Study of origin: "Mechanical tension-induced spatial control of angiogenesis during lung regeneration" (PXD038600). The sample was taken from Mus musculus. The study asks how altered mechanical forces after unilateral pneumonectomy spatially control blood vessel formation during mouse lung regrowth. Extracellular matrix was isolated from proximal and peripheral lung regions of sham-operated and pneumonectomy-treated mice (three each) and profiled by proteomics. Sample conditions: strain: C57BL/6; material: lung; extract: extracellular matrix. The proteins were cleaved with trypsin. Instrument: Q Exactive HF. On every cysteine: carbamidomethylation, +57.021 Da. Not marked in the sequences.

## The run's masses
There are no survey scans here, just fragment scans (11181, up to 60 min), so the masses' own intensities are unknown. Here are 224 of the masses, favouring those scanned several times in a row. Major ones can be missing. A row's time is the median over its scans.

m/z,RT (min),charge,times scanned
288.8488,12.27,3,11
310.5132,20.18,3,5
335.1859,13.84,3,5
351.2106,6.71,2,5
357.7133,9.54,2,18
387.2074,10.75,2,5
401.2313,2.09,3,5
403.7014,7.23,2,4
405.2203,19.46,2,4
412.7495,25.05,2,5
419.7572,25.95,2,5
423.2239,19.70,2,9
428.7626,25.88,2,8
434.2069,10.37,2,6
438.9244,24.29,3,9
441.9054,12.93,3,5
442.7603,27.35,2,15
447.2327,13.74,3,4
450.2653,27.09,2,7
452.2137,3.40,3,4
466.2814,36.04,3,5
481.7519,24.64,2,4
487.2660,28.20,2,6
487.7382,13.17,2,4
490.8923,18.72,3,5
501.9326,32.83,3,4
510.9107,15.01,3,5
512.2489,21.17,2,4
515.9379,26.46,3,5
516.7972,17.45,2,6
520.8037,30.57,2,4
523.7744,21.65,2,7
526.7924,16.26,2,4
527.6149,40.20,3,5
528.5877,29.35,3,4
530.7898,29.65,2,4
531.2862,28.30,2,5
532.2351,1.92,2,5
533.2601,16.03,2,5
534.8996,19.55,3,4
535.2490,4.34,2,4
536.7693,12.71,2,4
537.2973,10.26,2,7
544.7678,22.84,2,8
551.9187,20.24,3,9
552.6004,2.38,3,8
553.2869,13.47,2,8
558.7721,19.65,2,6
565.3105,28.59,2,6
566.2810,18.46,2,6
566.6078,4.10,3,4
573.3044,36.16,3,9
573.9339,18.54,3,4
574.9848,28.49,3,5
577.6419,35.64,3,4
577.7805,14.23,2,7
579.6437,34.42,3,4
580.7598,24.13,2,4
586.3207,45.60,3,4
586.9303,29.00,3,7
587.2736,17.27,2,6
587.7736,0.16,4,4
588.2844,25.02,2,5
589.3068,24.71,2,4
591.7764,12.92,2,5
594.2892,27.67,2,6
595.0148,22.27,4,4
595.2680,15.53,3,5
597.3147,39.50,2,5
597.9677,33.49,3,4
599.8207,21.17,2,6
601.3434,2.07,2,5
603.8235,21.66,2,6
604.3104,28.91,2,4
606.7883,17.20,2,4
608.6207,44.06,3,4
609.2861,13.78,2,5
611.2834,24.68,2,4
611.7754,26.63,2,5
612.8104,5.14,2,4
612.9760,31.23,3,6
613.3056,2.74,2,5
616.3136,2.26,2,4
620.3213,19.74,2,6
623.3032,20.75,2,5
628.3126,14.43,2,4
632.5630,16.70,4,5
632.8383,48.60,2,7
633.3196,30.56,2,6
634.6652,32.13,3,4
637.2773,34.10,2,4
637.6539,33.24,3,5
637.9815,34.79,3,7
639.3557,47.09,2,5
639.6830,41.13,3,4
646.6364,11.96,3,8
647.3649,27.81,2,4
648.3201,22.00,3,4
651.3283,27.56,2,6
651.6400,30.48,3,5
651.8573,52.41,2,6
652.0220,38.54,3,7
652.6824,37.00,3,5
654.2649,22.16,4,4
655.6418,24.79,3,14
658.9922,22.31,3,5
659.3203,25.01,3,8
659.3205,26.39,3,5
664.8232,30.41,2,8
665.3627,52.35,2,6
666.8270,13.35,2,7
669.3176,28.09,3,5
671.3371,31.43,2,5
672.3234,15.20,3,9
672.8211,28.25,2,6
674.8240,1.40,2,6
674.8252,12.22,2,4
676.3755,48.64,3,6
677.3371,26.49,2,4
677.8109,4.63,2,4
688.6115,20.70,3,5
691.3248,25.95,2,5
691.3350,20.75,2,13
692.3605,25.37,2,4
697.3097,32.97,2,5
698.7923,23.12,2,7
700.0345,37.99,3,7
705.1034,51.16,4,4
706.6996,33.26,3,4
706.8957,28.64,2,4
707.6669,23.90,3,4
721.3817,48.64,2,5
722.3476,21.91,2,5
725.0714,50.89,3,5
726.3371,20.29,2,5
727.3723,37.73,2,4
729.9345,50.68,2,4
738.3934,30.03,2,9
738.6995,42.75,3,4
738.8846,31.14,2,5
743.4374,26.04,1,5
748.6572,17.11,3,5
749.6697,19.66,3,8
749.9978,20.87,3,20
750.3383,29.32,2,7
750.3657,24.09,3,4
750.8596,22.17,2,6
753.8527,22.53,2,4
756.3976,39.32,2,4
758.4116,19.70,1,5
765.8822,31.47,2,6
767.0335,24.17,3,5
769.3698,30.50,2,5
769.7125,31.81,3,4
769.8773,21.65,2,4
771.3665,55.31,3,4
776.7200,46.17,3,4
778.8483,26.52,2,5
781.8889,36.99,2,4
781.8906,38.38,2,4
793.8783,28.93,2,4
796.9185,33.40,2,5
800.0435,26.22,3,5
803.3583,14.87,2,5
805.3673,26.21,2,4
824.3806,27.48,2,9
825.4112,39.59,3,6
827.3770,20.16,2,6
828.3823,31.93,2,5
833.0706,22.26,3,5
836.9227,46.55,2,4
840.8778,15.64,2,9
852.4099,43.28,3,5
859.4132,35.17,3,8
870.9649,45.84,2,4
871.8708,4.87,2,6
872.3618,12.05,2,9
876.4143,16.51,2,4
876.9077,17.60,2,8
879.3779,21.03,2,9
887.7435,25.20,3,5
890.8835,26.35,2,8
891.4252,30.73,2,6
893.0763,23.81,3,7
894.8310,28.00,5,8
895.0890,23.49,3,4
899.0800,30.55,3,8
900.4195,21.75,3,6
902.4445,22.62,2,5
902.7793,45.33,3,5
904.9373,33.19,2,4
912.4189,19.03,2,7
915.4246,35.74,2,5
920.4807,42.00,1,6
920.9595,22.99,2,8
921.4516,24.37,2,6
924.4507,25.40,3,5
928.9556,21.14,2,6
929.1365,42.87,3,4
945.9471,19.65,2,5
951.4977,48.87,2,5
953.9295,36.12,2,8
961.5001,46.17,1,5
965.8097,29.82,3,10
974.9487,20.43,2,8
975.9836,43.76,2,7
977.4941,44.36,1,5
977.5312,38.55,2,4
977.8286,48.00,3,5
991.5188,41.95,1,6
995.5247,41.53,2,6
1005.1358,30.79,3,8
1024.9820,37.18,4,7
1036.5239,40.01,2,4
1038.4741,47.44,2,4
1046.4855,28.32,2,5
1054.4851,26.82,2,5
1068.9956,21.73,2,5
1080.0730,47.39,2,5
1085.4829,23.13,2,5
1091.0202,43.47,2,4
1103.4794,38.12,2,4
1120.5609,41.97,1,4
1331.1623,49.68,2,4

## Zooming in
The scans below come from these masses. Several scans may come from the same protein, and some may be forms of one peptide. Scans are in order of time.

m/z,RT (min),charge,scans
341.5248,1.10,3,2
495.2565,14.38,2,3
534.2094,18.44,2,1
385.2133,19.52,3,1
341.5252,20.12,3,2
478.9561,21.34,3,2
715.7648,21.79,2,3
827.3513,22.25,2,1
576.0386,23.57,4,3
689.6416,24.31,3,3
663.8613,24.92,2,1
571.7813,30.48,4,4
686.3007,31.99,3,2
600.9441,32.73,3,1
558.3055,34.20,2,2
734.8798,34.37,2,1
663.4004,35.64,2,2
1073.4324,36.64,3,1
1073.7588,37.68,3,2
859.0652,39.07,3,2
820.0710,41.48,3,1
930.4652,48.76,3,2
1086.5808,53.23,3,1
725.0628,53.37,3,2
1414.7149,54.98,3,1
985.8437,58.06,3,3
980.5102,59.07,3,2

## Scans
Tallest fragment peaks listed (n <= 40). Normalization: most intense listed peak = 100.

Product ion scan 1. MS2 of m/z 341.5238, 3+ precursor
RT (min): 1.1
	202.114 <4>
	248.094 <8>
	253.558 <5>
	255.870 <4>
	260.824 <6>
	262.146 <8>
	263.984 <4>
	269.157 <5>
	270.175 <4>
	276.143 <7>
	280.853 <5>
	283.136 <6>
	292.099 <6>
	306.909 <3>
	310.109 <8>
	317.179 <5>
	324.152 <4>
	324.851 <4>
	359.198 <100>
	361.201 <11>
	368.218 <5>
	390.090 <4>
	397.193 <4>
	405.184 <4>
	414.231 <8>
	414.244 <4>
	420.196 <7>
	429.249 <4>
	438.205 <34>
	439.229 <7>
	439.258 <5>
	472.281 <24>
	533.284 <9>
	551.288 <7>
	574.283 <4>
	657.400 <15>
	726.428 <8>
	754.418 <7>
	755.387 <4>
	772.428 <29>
Sequence: LHN(deam)GKLPSR
How sure: good
Could also be: nothing close
Source protein: Basement membrane-specific heparan sulfate proteoglycan core protein (Hspg2, Q05793)
Peaks accounted for:
262.146,y2
276.143,b5²⁺
310.109,HN(deam)G internal
359.198,y3
405.184,b4-H2O
414.231,N(deam)GKL internal
438.205,HN(deam)GK internal
472.281,y4
533.284,b5-H2O
551.288,b5
657.400,y6
754.418,y7-H2O
755.387,y7-NH3
772.428,y7

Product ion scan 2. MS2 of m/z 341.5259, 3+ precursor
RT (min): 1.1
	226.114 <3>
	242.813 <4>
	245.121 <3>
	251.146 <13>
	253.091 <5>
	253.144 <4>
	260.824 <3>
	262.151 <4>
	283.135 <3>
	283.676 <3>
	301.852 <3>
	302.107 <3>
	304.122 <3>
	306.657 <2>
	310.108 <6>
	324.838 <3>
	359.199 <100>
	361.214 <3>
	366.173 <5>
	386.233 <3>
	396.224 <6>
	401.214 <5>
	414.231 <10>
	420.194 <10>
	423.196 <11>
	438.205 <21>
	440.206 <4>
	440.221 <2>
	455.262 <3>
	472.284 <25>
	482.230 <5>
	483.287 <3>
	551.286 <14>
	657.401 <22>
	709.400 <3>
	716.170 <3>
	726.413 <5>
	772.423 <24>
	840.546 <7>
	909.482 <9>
Same precursor as scan 1 and at about the same time. Recurring here: scan 1's b5, y2, y3, y4, y6 and y7.
Sequence: LHN(deam)GKLPSR
How sure: firm
Could also be: nothing close
Source protein: Basement membrane-specific heparan sulfate proteoglycan core protein (Hspg2, Q05793)
Peaks accounted for:
245.121,y2-NH3
251.146,b2
253.091,HN(deam) internal
262.151,y2
359.199,y3
366.173,b3
414.231,N(deam)GKL internal
423.196,b4
438.205,HN(deam)GK internal
455.262,y4-NH3
472.284,y4
551.286,b5
657.401,y6
772.423,y7
909.482,y8

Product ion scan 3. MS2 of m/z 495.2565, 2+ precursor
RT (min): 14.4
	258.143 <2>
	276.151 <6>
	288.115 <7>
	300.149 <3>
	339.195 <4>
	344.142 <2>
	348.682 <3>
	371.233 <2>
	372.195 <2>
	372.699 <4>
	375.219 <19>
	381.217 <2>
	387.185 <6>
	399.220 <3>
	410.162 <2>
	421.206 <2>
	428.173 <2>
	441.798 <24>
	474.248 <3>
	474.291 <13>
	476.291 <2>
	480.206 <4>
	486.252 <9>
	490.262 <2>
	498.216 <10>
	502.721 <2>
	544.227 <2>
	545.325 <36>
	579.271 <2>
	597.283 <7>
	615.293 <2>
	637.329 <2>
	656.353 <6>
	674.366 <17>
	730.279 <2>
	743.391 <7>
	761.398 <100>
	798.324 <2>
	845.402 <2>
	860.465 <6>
Sequence: EVSEAVVEK
How sure: firm
Could also be: nothing close
Source protein: Basement membrane-specific heparan sulfate proteoglycan core protein (Hspg2, Q05793)
Peaks accounted for:
258.143,y2-H2O
276.151,y2
288.115,SEA internal
372.195,y7-H2O²⁺
375.219,y3
387.185,VSEA internal
399.220,EAVV internal
474.291,y4
486.252,p-H2O²⁺
498.216,b5-H2O
545.325,y5
597.283,b6-H2O
615.293,b6
656.353,y6-H2O
674.366,y6
743.391,y7-H2O
761.398,y7
860.465,y8

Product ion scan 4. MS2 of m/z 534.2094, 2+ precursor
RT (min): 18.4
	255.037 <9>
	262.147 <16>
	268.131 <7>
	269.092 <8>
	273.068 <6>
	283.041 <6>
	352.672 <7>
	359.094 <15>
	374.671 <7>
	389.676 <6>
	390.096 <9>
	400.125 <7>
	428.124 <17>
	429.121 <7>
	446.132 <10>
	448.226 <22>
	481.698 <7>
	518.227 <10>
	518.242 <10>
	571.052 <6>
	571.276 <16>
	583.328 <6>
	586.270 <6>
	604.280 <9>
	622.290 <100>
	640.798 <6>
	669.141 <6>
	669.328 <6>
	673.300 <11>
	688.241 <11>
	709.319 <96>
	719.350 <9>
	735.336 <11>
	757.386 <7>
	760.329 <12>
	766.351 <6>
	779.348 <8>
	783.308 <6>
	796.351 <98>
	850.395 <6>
Sequence: (pyro)-QCSSSSWSR
How sure: firm
Could also be: nothing close
Source protein: Basement membrane-specific heparan sulfate proteoglycan core protein (Hspg2, Q05793)
Peaks accounted for:
255.037,b2-NH3
262.147,y2
268.131,y4²⁺
359.094,b3
389.676,y7-H2O²⁺
428.124,b4-H2O
446.132,b4
448.226,y3
518.227,y4-NH3
604.280,y5-H2O
622.290,y5
709.319,y6
796.351,y7

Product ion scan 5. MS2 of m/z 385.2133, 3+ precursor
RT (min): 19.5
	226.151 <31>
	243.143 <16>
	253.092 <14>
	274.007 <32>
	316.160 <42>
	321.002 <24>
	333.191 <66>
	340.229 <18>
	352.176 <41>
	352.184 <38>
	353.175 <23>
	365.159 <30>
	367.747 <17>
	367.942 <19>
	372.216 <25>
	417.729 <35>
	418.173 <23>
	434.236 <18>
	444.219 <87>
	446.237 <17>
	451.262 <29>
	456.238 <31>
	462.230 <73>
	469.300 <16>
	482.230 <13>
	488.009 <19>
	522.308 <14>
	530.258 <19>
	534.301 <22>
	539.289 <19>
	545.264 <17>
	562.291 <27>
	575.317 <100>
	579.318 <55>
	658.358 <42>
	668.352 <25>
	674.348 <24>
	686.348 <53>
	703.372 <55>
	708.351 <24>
Sequence: KPPQQLEWK
How sure: firm
Could also be: nothing close
Source protein: Advanced glycosylation end product-specific receptor (Ager, Q62151)
Peaks accounted for:
226.151,b2
316.160,y2-NH3
333.191,y2
352.184,y5²⁺
434.236,b4-NH3
444.219,y3-H2O
451.262,b4
456.238,y7-NH3²⁺
462.230,y3
562.291,b5-NH3
575.317,y4
579.318,b5
686.348,y5-NH3
703.372,y5

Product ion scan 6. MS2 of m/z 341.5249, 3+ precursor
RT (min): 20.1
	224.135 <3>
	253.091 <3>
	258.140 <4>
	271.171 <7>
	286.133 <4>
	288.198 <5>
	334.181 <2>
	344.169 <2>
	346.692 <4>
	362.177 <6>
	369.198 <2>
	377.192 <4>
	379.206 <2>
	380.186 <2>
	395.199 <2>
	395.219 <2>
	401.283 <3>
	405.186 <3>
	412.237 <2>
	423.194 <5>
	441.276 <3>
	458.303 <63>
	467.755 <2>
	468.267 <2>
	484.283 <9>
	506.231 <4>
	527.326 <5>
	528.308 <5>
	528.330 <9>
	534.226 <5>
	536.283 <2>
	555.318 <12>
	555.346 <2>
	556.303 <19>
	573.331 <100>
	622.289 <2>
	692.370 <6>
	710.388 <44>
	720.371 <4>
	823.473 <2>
Sequence: AQIHN(deam)GILR
How sure: good
Could also be: nothing close
Source protein: Basement membrane-specific heparan sulfate proteoglycan core protein (Hspg2, Q05793)
Peaks accounted for:
253.091,HN(deam) internal
271.171,y2-NH3
288.198,y2
379.206,QIH internal
401.283,y3
412.237,y7²⁺
423.194,IHN(deam)G internal
441.276,y4-NH3
458.303,y4
467.755,y8-NH3²⁺
556.303,y5-NH3
573.331,y5
622.289,b6
710.388,y6
823.473,y7

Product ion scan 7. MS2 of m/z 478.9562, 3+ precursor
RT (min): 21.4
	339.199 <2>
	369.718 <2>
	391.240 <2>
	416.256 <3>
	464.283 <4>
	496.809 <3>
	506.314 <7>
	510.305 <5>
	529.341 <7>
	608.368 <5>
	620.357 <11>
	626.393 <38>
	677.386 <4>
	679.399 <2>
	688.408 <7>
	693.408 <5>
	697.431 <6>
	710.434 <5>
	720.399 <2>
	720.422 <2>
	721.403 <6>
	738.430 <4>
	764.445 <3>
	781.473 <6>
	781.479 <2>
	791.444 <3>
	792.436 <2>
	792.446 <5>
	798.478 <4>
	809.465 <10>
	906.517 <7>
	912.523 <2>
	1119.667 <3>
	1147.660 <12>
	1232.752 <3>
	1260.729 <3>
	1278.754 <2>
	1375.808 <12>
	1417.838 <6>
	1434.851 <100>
Sequence: RRPLNTAPIQLR
How sure: firm
Could also be: nothing close
Source protein: Advanced glycosylation end product-specific receptor (Ager, Q62151)
Peaks accounted for:
339.199,PIQ internal
369.718,b6²⁺
416.256,y3
506.314,b4-NH3
510.305,b9²⁺
529.341,y4
620.357,b5-NH3
626.393,y5
697.431,y6
710.434,a6
720.422,b6-H2O
721.403,b6-NH3
738.430,b6
781.473,a7
792.446,b7-NH3
798.478,y7
809.465,b7
906.517,b8
912.523,y8
1119.667,a10
1147.660,b10
1232.752,a11
1260.729,b11
1278.754,y11
1434.851,p

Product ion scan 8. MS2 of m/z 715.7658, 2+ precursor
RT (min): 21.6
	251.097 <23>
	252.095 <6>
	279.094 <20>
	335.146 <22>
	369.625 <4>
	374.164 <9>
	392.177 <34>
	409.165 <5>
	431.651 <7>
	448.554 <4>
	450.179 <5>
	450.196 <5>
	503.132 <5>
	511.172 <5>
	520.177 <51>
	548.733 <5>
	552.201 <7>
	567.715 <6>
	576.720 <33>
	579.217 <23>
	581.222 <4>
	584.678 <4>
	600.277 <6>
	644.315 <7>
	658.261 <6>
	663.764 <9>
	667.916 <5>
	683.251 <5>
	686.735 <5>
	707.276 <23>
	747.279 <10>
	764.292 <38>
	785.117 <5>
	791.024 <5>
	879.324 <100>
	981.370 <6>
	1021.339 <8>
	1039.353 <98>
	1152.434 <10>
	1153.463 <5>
Sequence: DYLCDGQEDCR
How sure: firm
Could also be: nothing close
Source protein: Basement membrane-specific heparan sulfate proteoglycan core protein (Hspg2, Q05793)
Peaks accounted for:
251.097,a2
279.094,b2
335.146,y2
374.164,b3-H2O
392.177,b3
431.651,y7-NH3²⁺
450.179,y3
511.172,y8-H2O²⁺
520.177,y8²⁺
552.201,b4
567.715,y9-H2O²⁺
576.720,y9²⁺
579.217,y4
658.261,y10²⁺
707.276,y5
747.279,y6-NH3
764.292,y6
879.324,y7
981.370,b8
1021.339,y8-H2O
1039.353,y8
1152.434,y9

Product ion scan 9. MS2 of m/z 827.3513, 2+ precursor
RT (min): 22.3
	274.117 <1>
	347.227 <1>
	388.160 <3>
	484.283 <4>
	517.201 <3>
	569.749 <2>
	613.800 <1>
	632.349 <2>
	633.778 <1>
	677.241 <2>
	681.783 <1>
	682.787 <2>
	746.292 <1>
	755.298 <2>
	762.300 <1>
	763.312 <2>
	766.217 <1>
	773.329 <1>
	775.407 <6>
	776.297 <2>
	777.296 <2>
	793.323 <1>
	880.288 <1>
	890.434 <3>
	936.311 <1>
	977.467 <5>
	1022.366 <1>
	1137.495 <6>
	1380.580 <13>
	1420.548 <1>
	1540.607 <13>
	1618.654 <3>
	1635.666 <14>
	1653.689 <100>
Sequence: LCNECSDGSFHLSK
How sure: firm
Could also be: nothing close
Source protein: Basement membrane-specific heparan sulfate proteoglycan core protein (Hspg2, Q05793)
Peaks accounted for:
274.117,b2
347.227,y3
388.160,b3
484.283,y4
517.201,b4
633.778,y11²⁺
677.241,b5
681.783,y12-H2O²⁺
762.300,y13-NH3²⁺
775.407,y7
890.434,y8
936.311,b8
977.467,y9
1137.495,y10
1380.580,y12
1420.548,b12
1540.607,y13
1653.689,p

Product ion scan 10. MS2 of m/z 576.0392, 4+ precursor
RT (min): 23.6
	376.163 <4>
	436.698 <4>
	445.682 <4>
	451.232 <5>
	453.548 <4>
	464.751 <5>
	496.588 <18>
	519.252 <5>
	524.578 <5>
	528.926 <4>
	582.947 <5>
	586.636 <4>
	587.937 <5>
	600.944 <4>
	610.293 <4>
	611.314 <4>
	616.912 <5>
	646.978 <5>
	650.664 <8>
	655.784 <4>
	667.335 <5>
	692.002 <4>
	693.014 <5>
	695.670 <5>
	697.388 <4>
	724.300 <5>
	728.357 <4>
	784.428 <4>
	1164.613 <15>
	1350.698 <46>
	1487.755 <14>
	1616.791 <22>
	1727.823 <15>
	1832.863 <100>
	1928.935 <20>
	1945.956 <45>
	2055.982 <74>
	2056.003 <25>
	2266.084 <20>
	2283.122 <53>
Sequence: QVQLSEEHWVHESGRPVQR
How sure: good
Could also be: nothing close
Source protein: Basement membrane-specific heparan sulfate proteoglycan core protein (Hspg2, Q05793)
Peaks accounted for:
464.751,y8²⁺
496.588,y12³⁺
610.293,b10-NH3²⁺
667.335,b6-H2O
692.002,y17³⁺
1164.613,y10
1350.698,y11
1487.755,y12
1616.791,y13
1727.823,y14-H2O
1832.863,y15
1928.935,y16-NH3
1945.956,y16
2056.003,y17-H2O

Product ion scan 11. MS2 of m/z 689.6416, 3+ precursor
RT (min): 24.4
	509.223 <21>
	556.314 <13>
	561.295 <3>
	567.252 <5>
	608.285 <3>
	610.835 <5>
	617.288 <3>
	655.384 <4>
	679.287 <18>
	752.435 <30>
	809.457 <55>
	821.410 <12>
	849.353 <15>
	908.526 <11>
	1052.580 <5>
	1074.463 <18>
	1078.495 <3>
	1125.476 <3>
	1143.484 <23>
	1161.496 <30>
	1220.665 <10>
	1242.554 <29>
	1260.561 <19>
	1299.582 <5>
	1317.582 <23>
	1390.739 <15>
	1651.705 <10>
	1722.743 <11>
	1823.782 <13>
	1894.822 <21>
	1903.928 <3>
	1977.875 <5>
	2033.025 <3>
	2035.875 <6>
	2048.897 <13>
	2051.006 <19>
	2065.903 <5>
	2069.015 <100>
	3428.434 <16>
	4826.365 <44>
Sequence: ATATACRPCPCPYIDASR
How sure: good
Could also be: nothing close
Source protein: Basement membrane-specific heparan sulfate proteoglycan core protein (Hspg2, Q05793)
Peaks accounted for:
561.295,y5
821.410,y7
1078.495,y9
1651.705,y13
1722.743,y14
1823.782,y15
1894.822,y16
1977.875,y17-H2O

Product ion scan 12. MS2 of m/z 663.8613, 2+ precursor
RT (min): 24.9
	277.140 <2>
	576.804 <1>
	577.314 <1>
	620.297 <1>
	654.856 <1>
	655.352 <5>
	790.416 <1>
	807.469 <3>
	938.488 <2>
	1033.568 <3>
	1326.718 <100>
Sequence: RHPETGLFTLR
How sure: good
Could also be: nothing close
Source protein: Advanced glycosylation end product-specific receptor (Ager, Q62151)
Peaks accounted for:
277.140,b2-NH3
576.804,b10²⁺
577.314,y10-NH3²⁺
654.856,p-H2O²⁺
655.352,p-NH3²⁺
807.469,y7
938.488,b8
1033.568,y9

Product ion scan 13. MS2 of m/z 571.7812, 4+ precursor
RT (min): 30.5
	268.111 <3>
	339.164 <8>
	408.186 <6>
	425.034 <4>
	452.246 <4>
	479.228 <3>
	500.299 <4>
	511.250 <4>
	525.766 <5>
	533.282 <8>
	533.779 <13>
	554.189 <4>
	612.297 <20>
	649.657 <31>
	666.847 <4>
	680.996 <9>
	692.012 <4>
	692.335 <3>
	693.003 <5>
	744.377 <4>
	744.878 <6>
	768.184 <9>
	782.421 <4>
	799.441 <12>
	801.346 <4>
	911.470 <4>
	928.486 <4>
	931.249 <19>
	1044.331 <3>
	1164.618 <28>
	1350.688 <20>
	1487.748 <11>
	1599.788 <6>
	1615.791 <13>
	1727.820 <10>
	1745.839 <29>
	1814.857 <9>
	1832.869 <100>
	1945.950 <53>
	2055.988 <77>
Relative to scan 10, this peptide measures about 17.03 Da lighter. The peaks in common include scan 10's y10, y11, y12, y15, y16 and y17³⁺.
Sequence: (pyro)-QVQLSEEHWVHESGRPVQR
How sure: firm
Could also be: nothing close
Source protein: Basement membrane-specific heparan sulfate proteoglycan core protein (Hspg2, Q05793)
Peaks accounted for:
339.164,b3
452.246,b4
533.282,y9²⁺
666.847,y11-H2O²⁺
692.012,y17³⁺
744.377,y12²⁺
744.878,y12²⁺ iso1
782.421,y7-NH3
799.441,y7
911.470,y8-NH3
928.486,y8
1164.618,y10
1350.688,y11
1487.748,y12
1599.788,y13-NH3
1727.820,y14-H2O
1745.839,y14
1814.857,y15-H2O
1832.869,y15
1945.950,y16
2055.988,y17-H2O

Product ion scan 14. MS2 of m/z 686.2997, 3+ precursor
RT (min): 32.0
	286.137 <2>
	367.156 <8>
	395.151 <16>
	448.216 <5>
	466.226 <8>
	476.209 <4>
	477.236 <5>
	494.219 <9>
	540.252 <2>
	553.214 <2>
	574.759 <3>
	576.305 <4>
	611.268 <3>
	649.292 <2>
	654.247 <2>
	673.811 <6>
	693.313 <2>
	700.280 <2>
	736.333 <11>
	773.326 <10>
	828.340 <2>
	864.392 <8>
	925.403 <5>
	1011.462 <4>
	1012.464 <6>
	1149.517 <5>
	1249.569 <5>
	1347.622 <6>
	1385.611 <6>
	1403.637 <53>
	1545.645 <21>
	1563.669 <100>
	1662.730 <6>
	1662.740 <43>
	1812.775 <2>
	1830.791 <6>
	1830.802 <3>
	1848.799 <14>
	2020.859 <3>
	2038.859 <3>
Sequence: (pyro)-QPGEVCGPTHFQCVSTNR
How sure: firm
Could also be: nothing close
Source protein: Basement membrane-specific heparan sulfate proteoglycan core protein (Hspg2, Q05793)
Peaks accounted for:
286.137,GEV internal
367.156,a4
395.151,b4
466.226,a5
476.209,b5-H2O
477.236,y4
494.219,b5
574.759,y9²⁺
576.305,y5
654.247,b6
673.811,y11²⁺
693.313,y12-H2O²⁺
736.333,y6
773.326,y13-H2O²⁺
864.392,y7
1011.462,y8
1249.569,y10
1385.611,y12-H2O
1403.637,y12
1545.645,y13-H2O
1563.669,y13
1662.740,y14
1830.802,y16-H2O
1848.799,y16

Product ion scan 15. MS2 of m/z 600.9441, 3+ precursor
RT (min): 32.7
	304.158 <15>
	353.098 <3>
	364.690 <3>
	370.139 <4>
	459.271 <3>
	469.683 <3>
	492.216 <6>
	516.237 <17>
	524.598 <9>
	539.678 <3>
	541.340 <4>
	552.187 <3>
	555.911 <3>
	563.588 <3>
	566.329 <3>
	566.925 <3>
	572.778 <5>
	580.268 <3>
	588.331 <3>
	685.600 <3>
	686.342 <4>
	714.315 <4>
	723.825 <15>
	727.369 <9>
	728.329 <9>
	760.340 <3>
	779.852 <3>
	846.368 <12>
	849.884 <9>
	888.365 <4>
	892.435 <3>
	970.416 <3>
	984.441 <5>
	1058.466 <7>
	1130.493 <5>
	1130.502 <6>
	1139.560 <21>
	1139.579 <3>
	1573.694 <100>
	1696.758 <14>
Sequence: NIGASVEFHCAVPN(deam)ER
How sure: good
Could also be: nothing close
Source protein: Basement membrane-specific heparan sulfate proteoglycan core protein (Hspg2, Q05793)
Peaks accounted for:
304.158,y2
492.216,y8²⁺
516.237,y4
686.342,y6
714.315,y12-H2O²⁺
846.368,y7
1130.502,y9
1573.694,y14

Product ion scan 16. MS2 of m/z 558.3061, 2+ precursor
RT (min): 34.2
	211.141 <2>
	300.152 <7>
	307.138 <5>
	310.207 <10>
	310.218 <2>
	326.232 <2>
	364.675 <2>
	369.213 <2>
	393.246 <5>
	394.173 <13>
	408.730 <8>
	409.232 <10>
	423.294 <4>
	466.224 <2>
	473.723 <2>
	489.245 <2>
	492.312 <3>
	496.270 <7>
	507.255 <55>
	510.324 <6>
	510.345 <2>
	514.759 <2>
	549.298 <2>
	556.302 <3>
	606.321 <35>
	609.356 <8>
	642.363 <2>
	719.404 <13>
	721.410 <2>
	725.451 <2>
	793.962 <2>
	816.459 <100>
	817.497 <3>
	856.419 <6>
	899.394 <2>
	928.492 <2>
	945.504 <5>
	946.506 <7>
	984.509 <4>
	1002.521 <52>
Sequence: IGEPLVLSCK
How sure: firm
Could also be: nothing close
Source protein: Advanced glycosylation end product-specific receptor (Ager, Q62151)
Peaks accounted for:
211.141,PL internal
300.152,b3
307.138,y2
310.207,PLV internal
394.173,y3
408.730,y7²⁺
423.294,PLVL internal
489.245,y4-H2O
507.255,y4
510.324,PLVLS internal
549.298,p-H2O²⁺
606.321,y5
609.356,b6
719.404,y6
816.459,y7
945.504,y8
984.509,y9-H2O
1002.521,y9

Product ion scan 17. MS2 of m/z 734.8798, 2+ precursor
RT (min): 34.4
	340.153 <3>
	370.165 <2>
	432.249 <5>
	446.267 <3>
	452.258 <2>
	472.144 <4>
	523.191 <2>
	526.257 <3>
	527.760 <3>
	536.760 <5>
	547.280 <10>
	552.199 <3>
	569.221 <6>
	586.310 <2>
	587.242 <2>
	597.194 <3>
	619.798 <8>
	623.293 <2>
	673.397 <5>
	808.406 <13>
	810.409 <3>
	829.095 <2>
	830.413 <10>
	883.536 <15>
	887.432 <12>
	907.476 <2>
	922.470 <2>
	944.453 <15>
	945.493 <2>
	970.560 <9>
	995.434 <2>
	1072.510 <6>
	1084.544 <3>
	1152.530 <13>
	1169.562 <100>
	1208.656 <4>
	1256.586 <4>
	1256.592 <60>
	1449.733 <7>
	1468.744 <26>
Sequence: VLSPQGGPWDSVAR
How sure: firm
Could also be: nothing close
Source protein: Advanced glycosylation end product-specific receptor (Ager, Q62151)
Peaks accounted for:
432.249,y4
536.760,y10²⁺
547.280,y5
619.798,y12-H2O²⁺
623.293,PQGGPW internal
830.413,y7
887.432,y8
922.470,b9
944.453,y9
1072.510,y10
1152.530,y11-NH3
1169.562,y11
1256.592,y12
1468.744,p
Further peaks fit a co-eluting peptide: ENQQSPINIVTAR [z=2] - y4 446.267, b5 587.242, y6 673.397, y8 883.536, y9 970.560

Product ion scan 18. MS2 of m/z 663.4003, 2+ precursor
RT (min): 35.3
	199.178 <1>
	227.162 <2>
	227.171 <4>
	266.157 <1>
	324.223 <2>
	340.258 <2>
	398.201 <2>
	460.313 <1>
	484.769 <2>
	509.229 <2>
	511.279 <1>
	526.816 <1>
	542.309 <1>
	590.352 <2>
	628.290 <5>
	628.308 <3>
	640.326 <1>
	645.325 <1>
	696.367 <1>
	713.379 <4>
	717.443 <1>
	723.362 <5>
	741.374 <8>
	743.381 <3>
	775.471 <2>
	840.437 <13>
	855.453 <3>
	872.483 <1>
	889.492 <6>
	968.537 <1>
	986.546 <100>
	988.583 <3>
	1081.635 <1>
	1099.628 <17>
Sequence: LLIPDGKETLVK
How sure: firm
Could also be: nothing close
Source protein: Advanced glycosylation end product-specific receptor (Ager, Q62151)
Peaks accounted for:
199.178,a2
227.171,b2
340.258,b3
398.201,PDGK internal
460.313,y4
484.769,y9-H2O²⁺
590.352,b11²⁺
628.290,PDGKET internal
717.443,y6
889.492,y8
968.537,y9-H2O
986.546,y9
1081.635,y10-H2O
1099.628,y10

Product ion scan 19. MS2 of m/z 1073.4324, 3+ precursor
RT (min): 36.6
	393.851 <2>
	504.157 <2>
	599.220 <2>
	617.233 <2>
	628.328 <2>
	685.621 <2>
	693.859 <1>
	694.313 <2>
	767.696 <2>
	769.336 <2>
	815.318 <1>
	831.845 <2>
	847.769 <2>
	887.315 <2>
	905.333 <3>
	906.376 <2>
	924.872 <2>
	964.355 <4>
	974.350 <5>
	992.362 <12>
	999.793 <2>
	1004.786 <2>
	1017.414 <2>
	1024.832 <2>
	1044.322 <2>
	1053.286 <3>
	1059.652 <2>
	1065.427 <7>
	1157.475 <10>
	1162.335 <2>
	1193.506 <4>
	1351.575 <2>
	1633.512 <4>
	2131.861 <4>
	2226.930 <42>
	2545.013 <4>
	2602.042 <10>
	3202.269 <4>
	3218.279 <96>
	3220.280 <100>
Sequence: DGSDELGCASPPPCEPNEFACENGHCALK
How sure: good
Could also be: nothing close
Source protein: Basement membrane-specific heparan sulfate proteoglycan core protein (Hspg2, Q05793)
Peaks accounted for:
504.157,b5
599.220,b6-H2O
617.233,b6
628.328,y5
887.315,b9-H2O
905.333,b9
974.350,b10-H2O
992.362,b10
1065.427,y18²⁺
1157.475,y20²⁺
2226.930,y19
2545.013,y22
2602.042,y23
3218.279,p

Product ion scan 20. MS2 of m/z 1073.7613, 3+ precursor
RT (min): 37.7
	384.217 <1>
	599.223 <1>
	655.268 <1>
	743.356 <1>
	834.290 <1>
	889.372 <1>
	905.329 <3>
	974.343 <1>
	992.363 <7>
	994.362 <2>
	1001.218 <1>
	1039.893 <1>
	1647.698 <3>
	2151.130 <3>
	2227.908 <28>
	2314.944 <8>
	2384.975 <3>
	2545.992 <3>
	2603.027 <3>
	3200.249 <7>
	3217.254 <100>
Sequence: DGSDELGCASPPPCEPNEFACEN(deam)GHCALK
How sure: tentative
Could also be: DGSDELGCASPPPCEPN(deam)EFACENGHCALK (speculative)
Source protein: Basement membrane-specific heparan sulfate proteoglycan core protein (Hspg2, Q05793), if the peptide is right
Peaks accounted for, taking the likeliest candidate:
599.223,b6-H2O
834.290,b8
905.329,b9
974.343,b10-H2O
992.363,b10
1647.698,y14
2227.908,y19
2314.944,y20
2545.992,y22
2603.027,y23

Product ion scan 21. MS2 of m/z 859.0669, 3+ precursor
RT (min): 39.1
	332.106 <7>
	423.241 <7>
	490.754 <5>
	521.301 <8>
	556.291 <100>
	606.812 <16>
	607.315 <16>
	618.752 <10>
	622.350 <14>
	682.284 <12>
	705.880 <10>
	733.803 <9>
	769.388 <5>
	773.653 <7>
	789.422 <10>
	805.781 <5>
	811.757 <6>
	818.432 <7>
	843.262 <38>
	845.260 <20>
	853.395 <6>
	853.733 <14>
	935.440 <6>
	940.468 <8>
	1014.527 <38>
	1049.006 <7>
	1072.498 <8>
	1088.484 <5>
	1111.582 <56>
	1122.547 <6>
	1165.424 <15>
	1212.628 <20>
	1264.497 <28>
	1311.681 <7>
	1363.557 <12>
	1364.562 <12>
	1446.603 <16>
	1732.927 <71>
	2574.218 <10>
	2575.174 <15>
Sequence: SDEFGCM(ox)PPQVVTPPQQSIQASR
How sure: good
Could also be: nothing close
Source protein: Basement membrane-specific heparan sulfate proteoglycan core protein (Hspg2, Q05793)
Peaks accounted for:
332.106,b3
556.291,y10²⁺
606.812,y11²⁺
607.315,y11²⁺ iso1
622.350,PPQVVT internal
705.880,y13²⁺
789.422,y7
818.432,y15²⁺
843.262,b7
853.395,p-NH3³⁺
853.733,p-NH3³⁺ iso1
940.468,y17²⁺
1014.527,y9
1049.006,y19²⁺
1111.582,y10
1122.547,y20²⁺
1165.424,b10
1212.628,y11
1264.497,b11
1311.681,y12
1363.557,b12
1364.562,b12 iso1
1446.603,b13-H2O
1732.927,y16
2575.174,p

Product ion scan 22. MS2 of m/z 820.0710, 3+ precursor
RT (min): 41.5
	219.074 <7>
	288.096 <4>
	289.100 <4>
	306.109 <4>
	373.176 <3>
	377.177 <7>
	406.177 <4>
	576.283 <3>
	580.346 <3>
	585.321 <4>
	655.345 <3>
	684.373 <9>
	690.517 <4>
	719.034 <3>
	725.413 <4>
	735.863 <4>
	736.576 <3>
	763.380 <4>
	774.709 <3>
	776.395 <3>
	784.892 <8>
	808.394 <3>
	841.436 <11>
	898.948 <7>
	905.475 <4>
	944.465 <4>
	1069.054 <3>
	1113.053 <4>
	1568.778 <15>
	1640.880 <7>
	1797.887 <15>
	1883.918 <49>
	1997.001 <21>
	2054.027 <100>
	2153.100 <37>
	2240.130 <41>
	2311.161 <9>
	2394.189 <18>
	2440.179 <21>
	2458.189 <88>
Sequence: M(ox)ASVGLSDIVMDTTVTHTTIHGR
How sure: good
Could also be: nothing close
Source protein: Basement membrane-specific heparan sulfate proteoglycan core protein (Hspg2, Q05793)
Peaks accounted for:
306.109,b3
684.373,y6
784.892,y14²⁺
841.436,y15²⁺
898.948,y16²⁺
1568.778,y14
1883.918,y17
1997.001,y18
2054.027,y19
2153.100,y20
2240.130,y21
2311.161,y22
2458.189,p

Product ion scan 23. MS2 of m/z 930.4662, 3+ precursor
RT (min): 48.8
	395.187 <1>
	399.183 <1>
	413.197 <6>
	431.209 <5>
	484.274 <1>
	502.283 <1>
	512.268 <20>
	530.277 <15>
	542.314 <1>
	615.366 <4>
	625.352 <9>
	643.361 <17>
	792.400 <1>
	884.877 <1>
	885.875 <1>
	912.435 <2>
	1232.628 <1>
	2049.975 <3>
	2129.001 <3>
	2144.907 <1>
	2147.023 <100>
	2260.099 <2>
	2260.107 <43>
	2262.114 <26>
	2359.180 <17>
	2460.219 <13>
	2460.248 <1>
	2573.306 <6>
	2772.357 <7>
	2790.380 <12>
Sequence: SELTVIPTQGGTHPTFSCSFSLGLPR
How sure: tentative
Could also be: nothing close
Source protein: Advanced glycosylation end product-specific receptor (Ager, Q62151), if the peptide is right
Peaks accounted for:
413.197,b4-H2O
431.209,b4
502.283,a5
512.268,b5-H2O
530.277,b5
615.366,a6
625.352,b6-H2O
643.361,b6
2049.975,y19
2129.001,y20-H2O
2147.023,y20
2260.107,y21
2359.180,y22
2460.248,y23
2573.306,y24

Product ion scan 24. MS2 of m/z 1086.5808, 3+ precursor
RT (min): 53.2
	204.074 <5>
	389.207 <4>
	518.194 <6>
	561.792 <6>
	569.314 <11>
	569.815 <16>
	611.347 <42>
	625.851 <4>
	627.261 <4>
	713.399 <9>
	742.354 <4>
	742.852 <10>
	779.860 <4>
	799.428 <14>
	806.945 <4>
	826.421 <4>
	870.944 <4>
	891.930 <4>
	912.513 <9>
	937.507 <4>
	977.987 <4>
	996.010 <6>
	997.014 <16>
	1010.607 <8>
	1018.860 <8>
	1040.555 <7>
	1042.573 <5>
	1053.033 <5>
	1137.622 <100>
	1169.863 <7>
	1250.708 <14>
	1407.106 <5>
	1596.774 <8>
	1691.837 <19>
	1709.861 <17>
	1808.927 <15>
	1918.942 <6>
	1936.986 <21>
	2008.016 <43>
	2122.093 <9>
Sequence: CAATNAAGTTQSHVLLLVQALPQISTPPEIR
How sure: good
Could also be: nothing close
Source protein: Basement membrane-specific heparan sulfate proteoglycan core protein (Hspg2, Q05793)
Peaks accounted for:
569.314,y10²⁺
569.815,y10²⁺ iso1
611.347,y5
625.851,y11²⁺
627.261,b13-H2O²⁺
742.354,b15²⁺
799.428,y7
912.513,y8
996.010,b20-NH3²⁺
1137.622,y10
1250.708,y11
1596.774,b16
1691.837,b17-H2O
1709.861,b17
1808.927,b18
1936.986,b19
2008.016,b20

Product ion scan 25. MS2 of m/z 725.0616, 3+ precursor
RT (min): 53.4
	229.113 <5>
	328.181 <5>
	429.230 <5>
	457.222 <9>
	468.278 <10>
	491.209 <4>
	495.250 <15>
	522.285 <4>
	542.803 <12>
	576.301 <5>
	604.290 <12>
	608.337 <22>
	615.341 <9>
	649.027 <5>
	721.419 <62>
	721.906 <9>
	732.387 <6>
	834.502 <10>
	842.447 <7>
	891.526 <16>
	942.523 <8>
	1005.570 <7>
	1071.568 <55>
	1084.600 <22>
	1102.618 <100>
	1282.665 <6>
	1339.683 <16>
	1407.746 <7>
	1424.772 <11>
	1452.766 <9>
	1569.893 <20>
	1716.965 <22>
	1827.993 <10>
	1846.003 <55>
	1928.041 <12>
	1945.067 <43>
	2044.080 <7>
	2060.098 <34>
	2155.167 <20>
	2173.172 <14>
Sequence: LDVEFKPLEPNGILLFSGGK
How sure: firm
Could also be: nothing close
Source protein: Basement membrane-specific heparan sulfate proteoglycan core protein (Hspg2, Q05793)
Peaks accounted for:
229.113,b2
328.181,b3
429.230,a4
457.222,b4
468.278,KPLE internal
491.209,DVEF internal
495.250,y5
542.803,y11-H2O²⁺
576.301,b10-NH3²⁺
604.290,b5
608.337,y6
649.027,y18³⁺
721.419,y7
732.387,b6
834.502,y8
891.526,y9
942.523,b8
1005.570,y10
1071.568,b9
1084.600,y11-H2O
1102.618,y11
1282.665,b11
1339.683,b12
1424.772,y14-NH3
1452.766,b13
1569.893,y15
1716.965,y16
1827.993,y17-H2O
1846.003,y17
1928.041,y18-NH3
1945.067,y18
2060.098,y19
2173.172,p

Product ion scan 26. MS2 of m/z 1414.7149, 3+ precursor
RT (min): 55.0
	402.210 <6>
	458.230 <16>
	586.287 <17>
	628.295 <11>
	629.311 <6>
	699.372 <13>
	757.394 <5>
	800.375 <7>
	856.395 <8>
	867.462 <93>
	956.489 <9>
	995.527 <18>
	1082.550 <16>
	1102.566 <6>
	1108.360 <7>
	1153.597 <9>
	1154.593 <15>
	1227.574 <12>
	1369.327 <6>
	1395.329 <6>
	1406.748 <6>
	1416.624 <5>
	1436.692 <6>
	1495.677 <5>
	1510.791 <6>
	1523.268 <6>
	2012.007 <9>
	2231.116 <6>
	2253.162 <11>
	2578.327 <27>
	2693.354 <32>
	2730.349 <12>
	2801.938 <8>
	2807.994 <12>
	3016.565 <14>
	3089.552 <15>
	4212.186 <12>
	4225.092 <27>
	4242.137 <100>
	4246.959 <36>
Sequence: YTLSYTAGPQGSPLLDPDIQITGNNIM(ox)LVASQPALQGPER
How sure: good
Could also be: nothing close
Source protein: Basement membrane-specific heparan sulfate proteoglycan core protein (Hspg2, Q05793)
Peaks accounted for:
458.230,y4
586.287,y5
628.295,b5
699.372,y6
800.375,b7
867.462,y8
995.527,y9
1082.550,y10
1153.597,y11
1436.692,b14
2012.007,y19
2231.116,b21
2253.162,y21
2578.327,y24
2693.354,y25
2730.349,b26
3016.565,y28
3089.552,b29
4242.137,p

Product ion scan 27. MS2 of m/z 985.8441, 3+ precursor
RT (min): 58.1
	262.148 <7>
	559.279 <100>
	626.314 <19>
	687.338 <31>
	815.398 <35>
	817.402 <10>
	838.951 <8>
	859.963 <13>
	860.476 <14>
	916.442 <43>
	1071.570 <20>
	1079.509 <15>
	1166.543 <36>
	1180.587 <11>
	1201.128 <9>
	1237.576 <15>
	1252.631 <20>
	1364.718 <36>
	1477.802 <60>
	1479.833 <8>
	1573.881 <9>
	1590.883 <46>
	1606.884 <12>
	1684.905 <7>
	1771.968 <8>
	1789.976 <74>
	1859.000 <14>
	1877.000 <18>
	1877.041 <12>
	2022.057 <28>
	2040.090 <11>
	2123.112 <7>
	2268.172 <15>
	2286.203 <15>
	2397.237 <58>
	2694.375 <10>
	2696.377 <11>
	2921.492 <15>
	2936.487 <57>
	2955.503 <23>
Sequence: EHLLM(ox)ALAGIDALLIQASYTQQPAESR
How sure: firm
Could also be: nothing close
Source protein: Basement membrane-specific heparan sulfate proteoglycan core protein (Hspg2, Q05793)
Peaks accounted for:
262.148,y2
559.279,y5
626.314,b12²⁺
687.338,y6
815.398,y7
859.963,b16²⁺
916.442,y8
1079.509,y9
1166.543,y10
1180.587,b11
1237.576,y11
1364.718,b13
1477.802,b14
1590.883,b15
1771.968,b17-H2O
1789.976,b17
1859.000,b18-H2O
1877.000,b18
2022.057,b19-H2O
2040.090,b19
2123.112,b20-H2O
2397.237,b22
2694.375,b25
2955.503,p

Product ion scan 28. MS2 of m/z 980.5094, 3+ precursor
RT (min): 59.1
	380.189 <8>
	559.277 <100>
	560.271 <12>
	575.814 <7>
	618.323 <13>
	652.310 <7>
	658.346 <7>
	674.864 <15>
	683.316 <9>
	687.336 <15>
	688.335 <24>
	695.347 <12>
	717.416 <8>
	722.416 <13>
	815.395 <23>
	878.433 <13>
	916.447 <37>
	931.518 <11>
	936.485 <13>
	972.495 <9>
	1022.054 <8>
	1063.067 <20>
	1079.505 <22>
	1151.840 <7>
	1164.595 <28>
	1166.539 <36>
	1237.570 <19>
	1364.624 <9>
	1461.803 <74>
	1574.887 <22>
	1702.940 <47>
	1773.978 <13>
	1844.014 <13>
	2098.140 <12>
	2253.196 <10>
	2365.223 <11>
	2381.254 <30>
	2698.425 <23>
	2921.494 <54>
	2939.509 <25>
Compared with scan 27, this peptide measures about 16.00 Da lighter. The peaks in common include that scan's y5, y6, y7, y8, y9, y10 and y11. Moved by the same mass, divided by the ion's charge: scan 27's b11 to 1164.595, b12²⁺ to 618.323, b14 to 1461.803, b15 to 1574.887, b17 to 1773.978.
Sequence: EHLLMALAGIDALLIQASYTQQPAESR
How sure: firm
Could also be: nothing close
Source protein: Basement membrane-specific heparan sulfate proteoglycan core protein (Hspg2, Q05793)
Peaks accounted for:
380.189,b3
559.277,y5
618.323,b12²⁺
674.864,b13²⁺
683.316,y12²⁺
687.336,y6
695.347,b6
815.395,y7
916.447,y8
936.485,b9
1063.067,b20²⁺
1079.505,y9
1164.595,b11
1166.539,y10
1237.570,y11
1461.803,b14
1574.887,b15
1702.940,b16
1773.978,b17
1844.014,b18-NH3
2253.196,b21
2381.254,b22
2939.509,p

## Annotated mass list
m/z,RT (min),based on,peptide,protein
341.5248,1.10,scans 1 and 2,LHN(deam)GKLPSR,Hspg2
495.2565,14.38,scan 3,EVSEAVVEK,Hspg2
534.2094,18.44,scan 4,(pyro)-QCSSSSWSR,Hspg2
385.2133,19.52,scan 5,KPPQQLEWK,Ager
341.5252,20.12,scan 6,AQIHN(deam)GILR,Hspg2
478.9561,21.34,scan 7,RRPLNTAPIQLR,Ager
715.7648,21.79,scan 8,DYLCDGQEDCR,Hspg2
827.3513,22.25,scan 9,LCNECSDGSFHLSK,Hspg2
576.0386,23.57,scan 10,QVQLSEEHWVHESGRPVQR,Hspg2
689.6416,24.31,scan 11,ATATACRPCPCPYIDASR,Hspg2
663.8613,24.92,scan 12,RHPETGLFTLR,Ager
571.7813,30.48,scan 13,(pyro)-QVQLSEEHWVHESGRPVQR,Hspg2
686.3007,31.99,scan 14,(pyro)-QPGEVCGPTHFQCVSTNR,Hspg2
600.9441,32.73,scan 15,NIGASVEFHCAVPN(deam)ER,Hspg2
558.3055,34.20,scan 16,IGEPLVLSCK,Ager
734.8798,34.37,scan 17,VLSPQGGPWDSVAR,Ager
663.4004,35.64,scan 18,LLIPDGKETLVK,Ager
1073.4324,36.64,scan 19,DGSDELGCASPPPCEPNEFACENGHCALK,Hspg2
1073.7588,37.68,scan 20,DGSDELGCASPPPCEPNEFACEN(deam)GHCALK (only a guess),"Hspg2, if the peptide is right"
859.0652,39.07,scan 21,SDEFGCM(ox)PPQVVTPPQQSIQASR,Hspg2
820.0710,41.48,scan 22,M(ox)ASVGLSDIVMDTTVTHTTIHGR,Hspg2
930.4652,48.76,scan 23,SELTVIPTQGGTHPTFSCSFSLGLPR (uncertain),"Ager, if the peptide is right"
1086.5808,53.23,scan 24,CAATNAAGTTQSHVLLLVQALPQISTPPEIR,Hspg2
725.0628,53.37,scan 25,LDVEFKPLEPNGILLFSGGK,Hspg2
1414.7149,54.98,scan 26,YTLSYTAGPQGSPLLDPDIQITGNNIM(ox)LVASQPALQGPER,Hspg2
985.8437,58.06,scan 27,EHLLM(ox)ALAGIDALLIQASYTQQPAESR,Hspg2
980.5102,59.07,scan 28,EHLLMALAGIDALLIQASYTQQPAESR,Hspg2

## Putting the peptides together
- Scans 1, 2, 3, 4, 6, 8, 9, 10, 11, 13, 14, 15, 19, 21, 22, 24, 25, 26, 27 and 28: 17 peptides of Basement membrane-specific heparan sulfate proteoglycan core protein (Hspg2, Q05793). These scans cover residues 110-118, 301-340, 363-380, 398-420, 661-679, 702-724, 806-823, 902-915, 932-940, 1075-1101, 1417-1456, 1808-1816, 1910-1918, 2733-2748, 2876-2906 and 3270-3289 of its 3707 residues. Scan 20 may belong here too.
- Scans 5, 7, 12, 16, 17 and 18: 6 peptides of Advanced glycosylation end product-specific receptor (Ager, Q62151). These scans cover residues 30-39, 44-52, 63-76, 162-173, 178-188 and 215-226 of its 402 residues. Scan 23 may belong here too.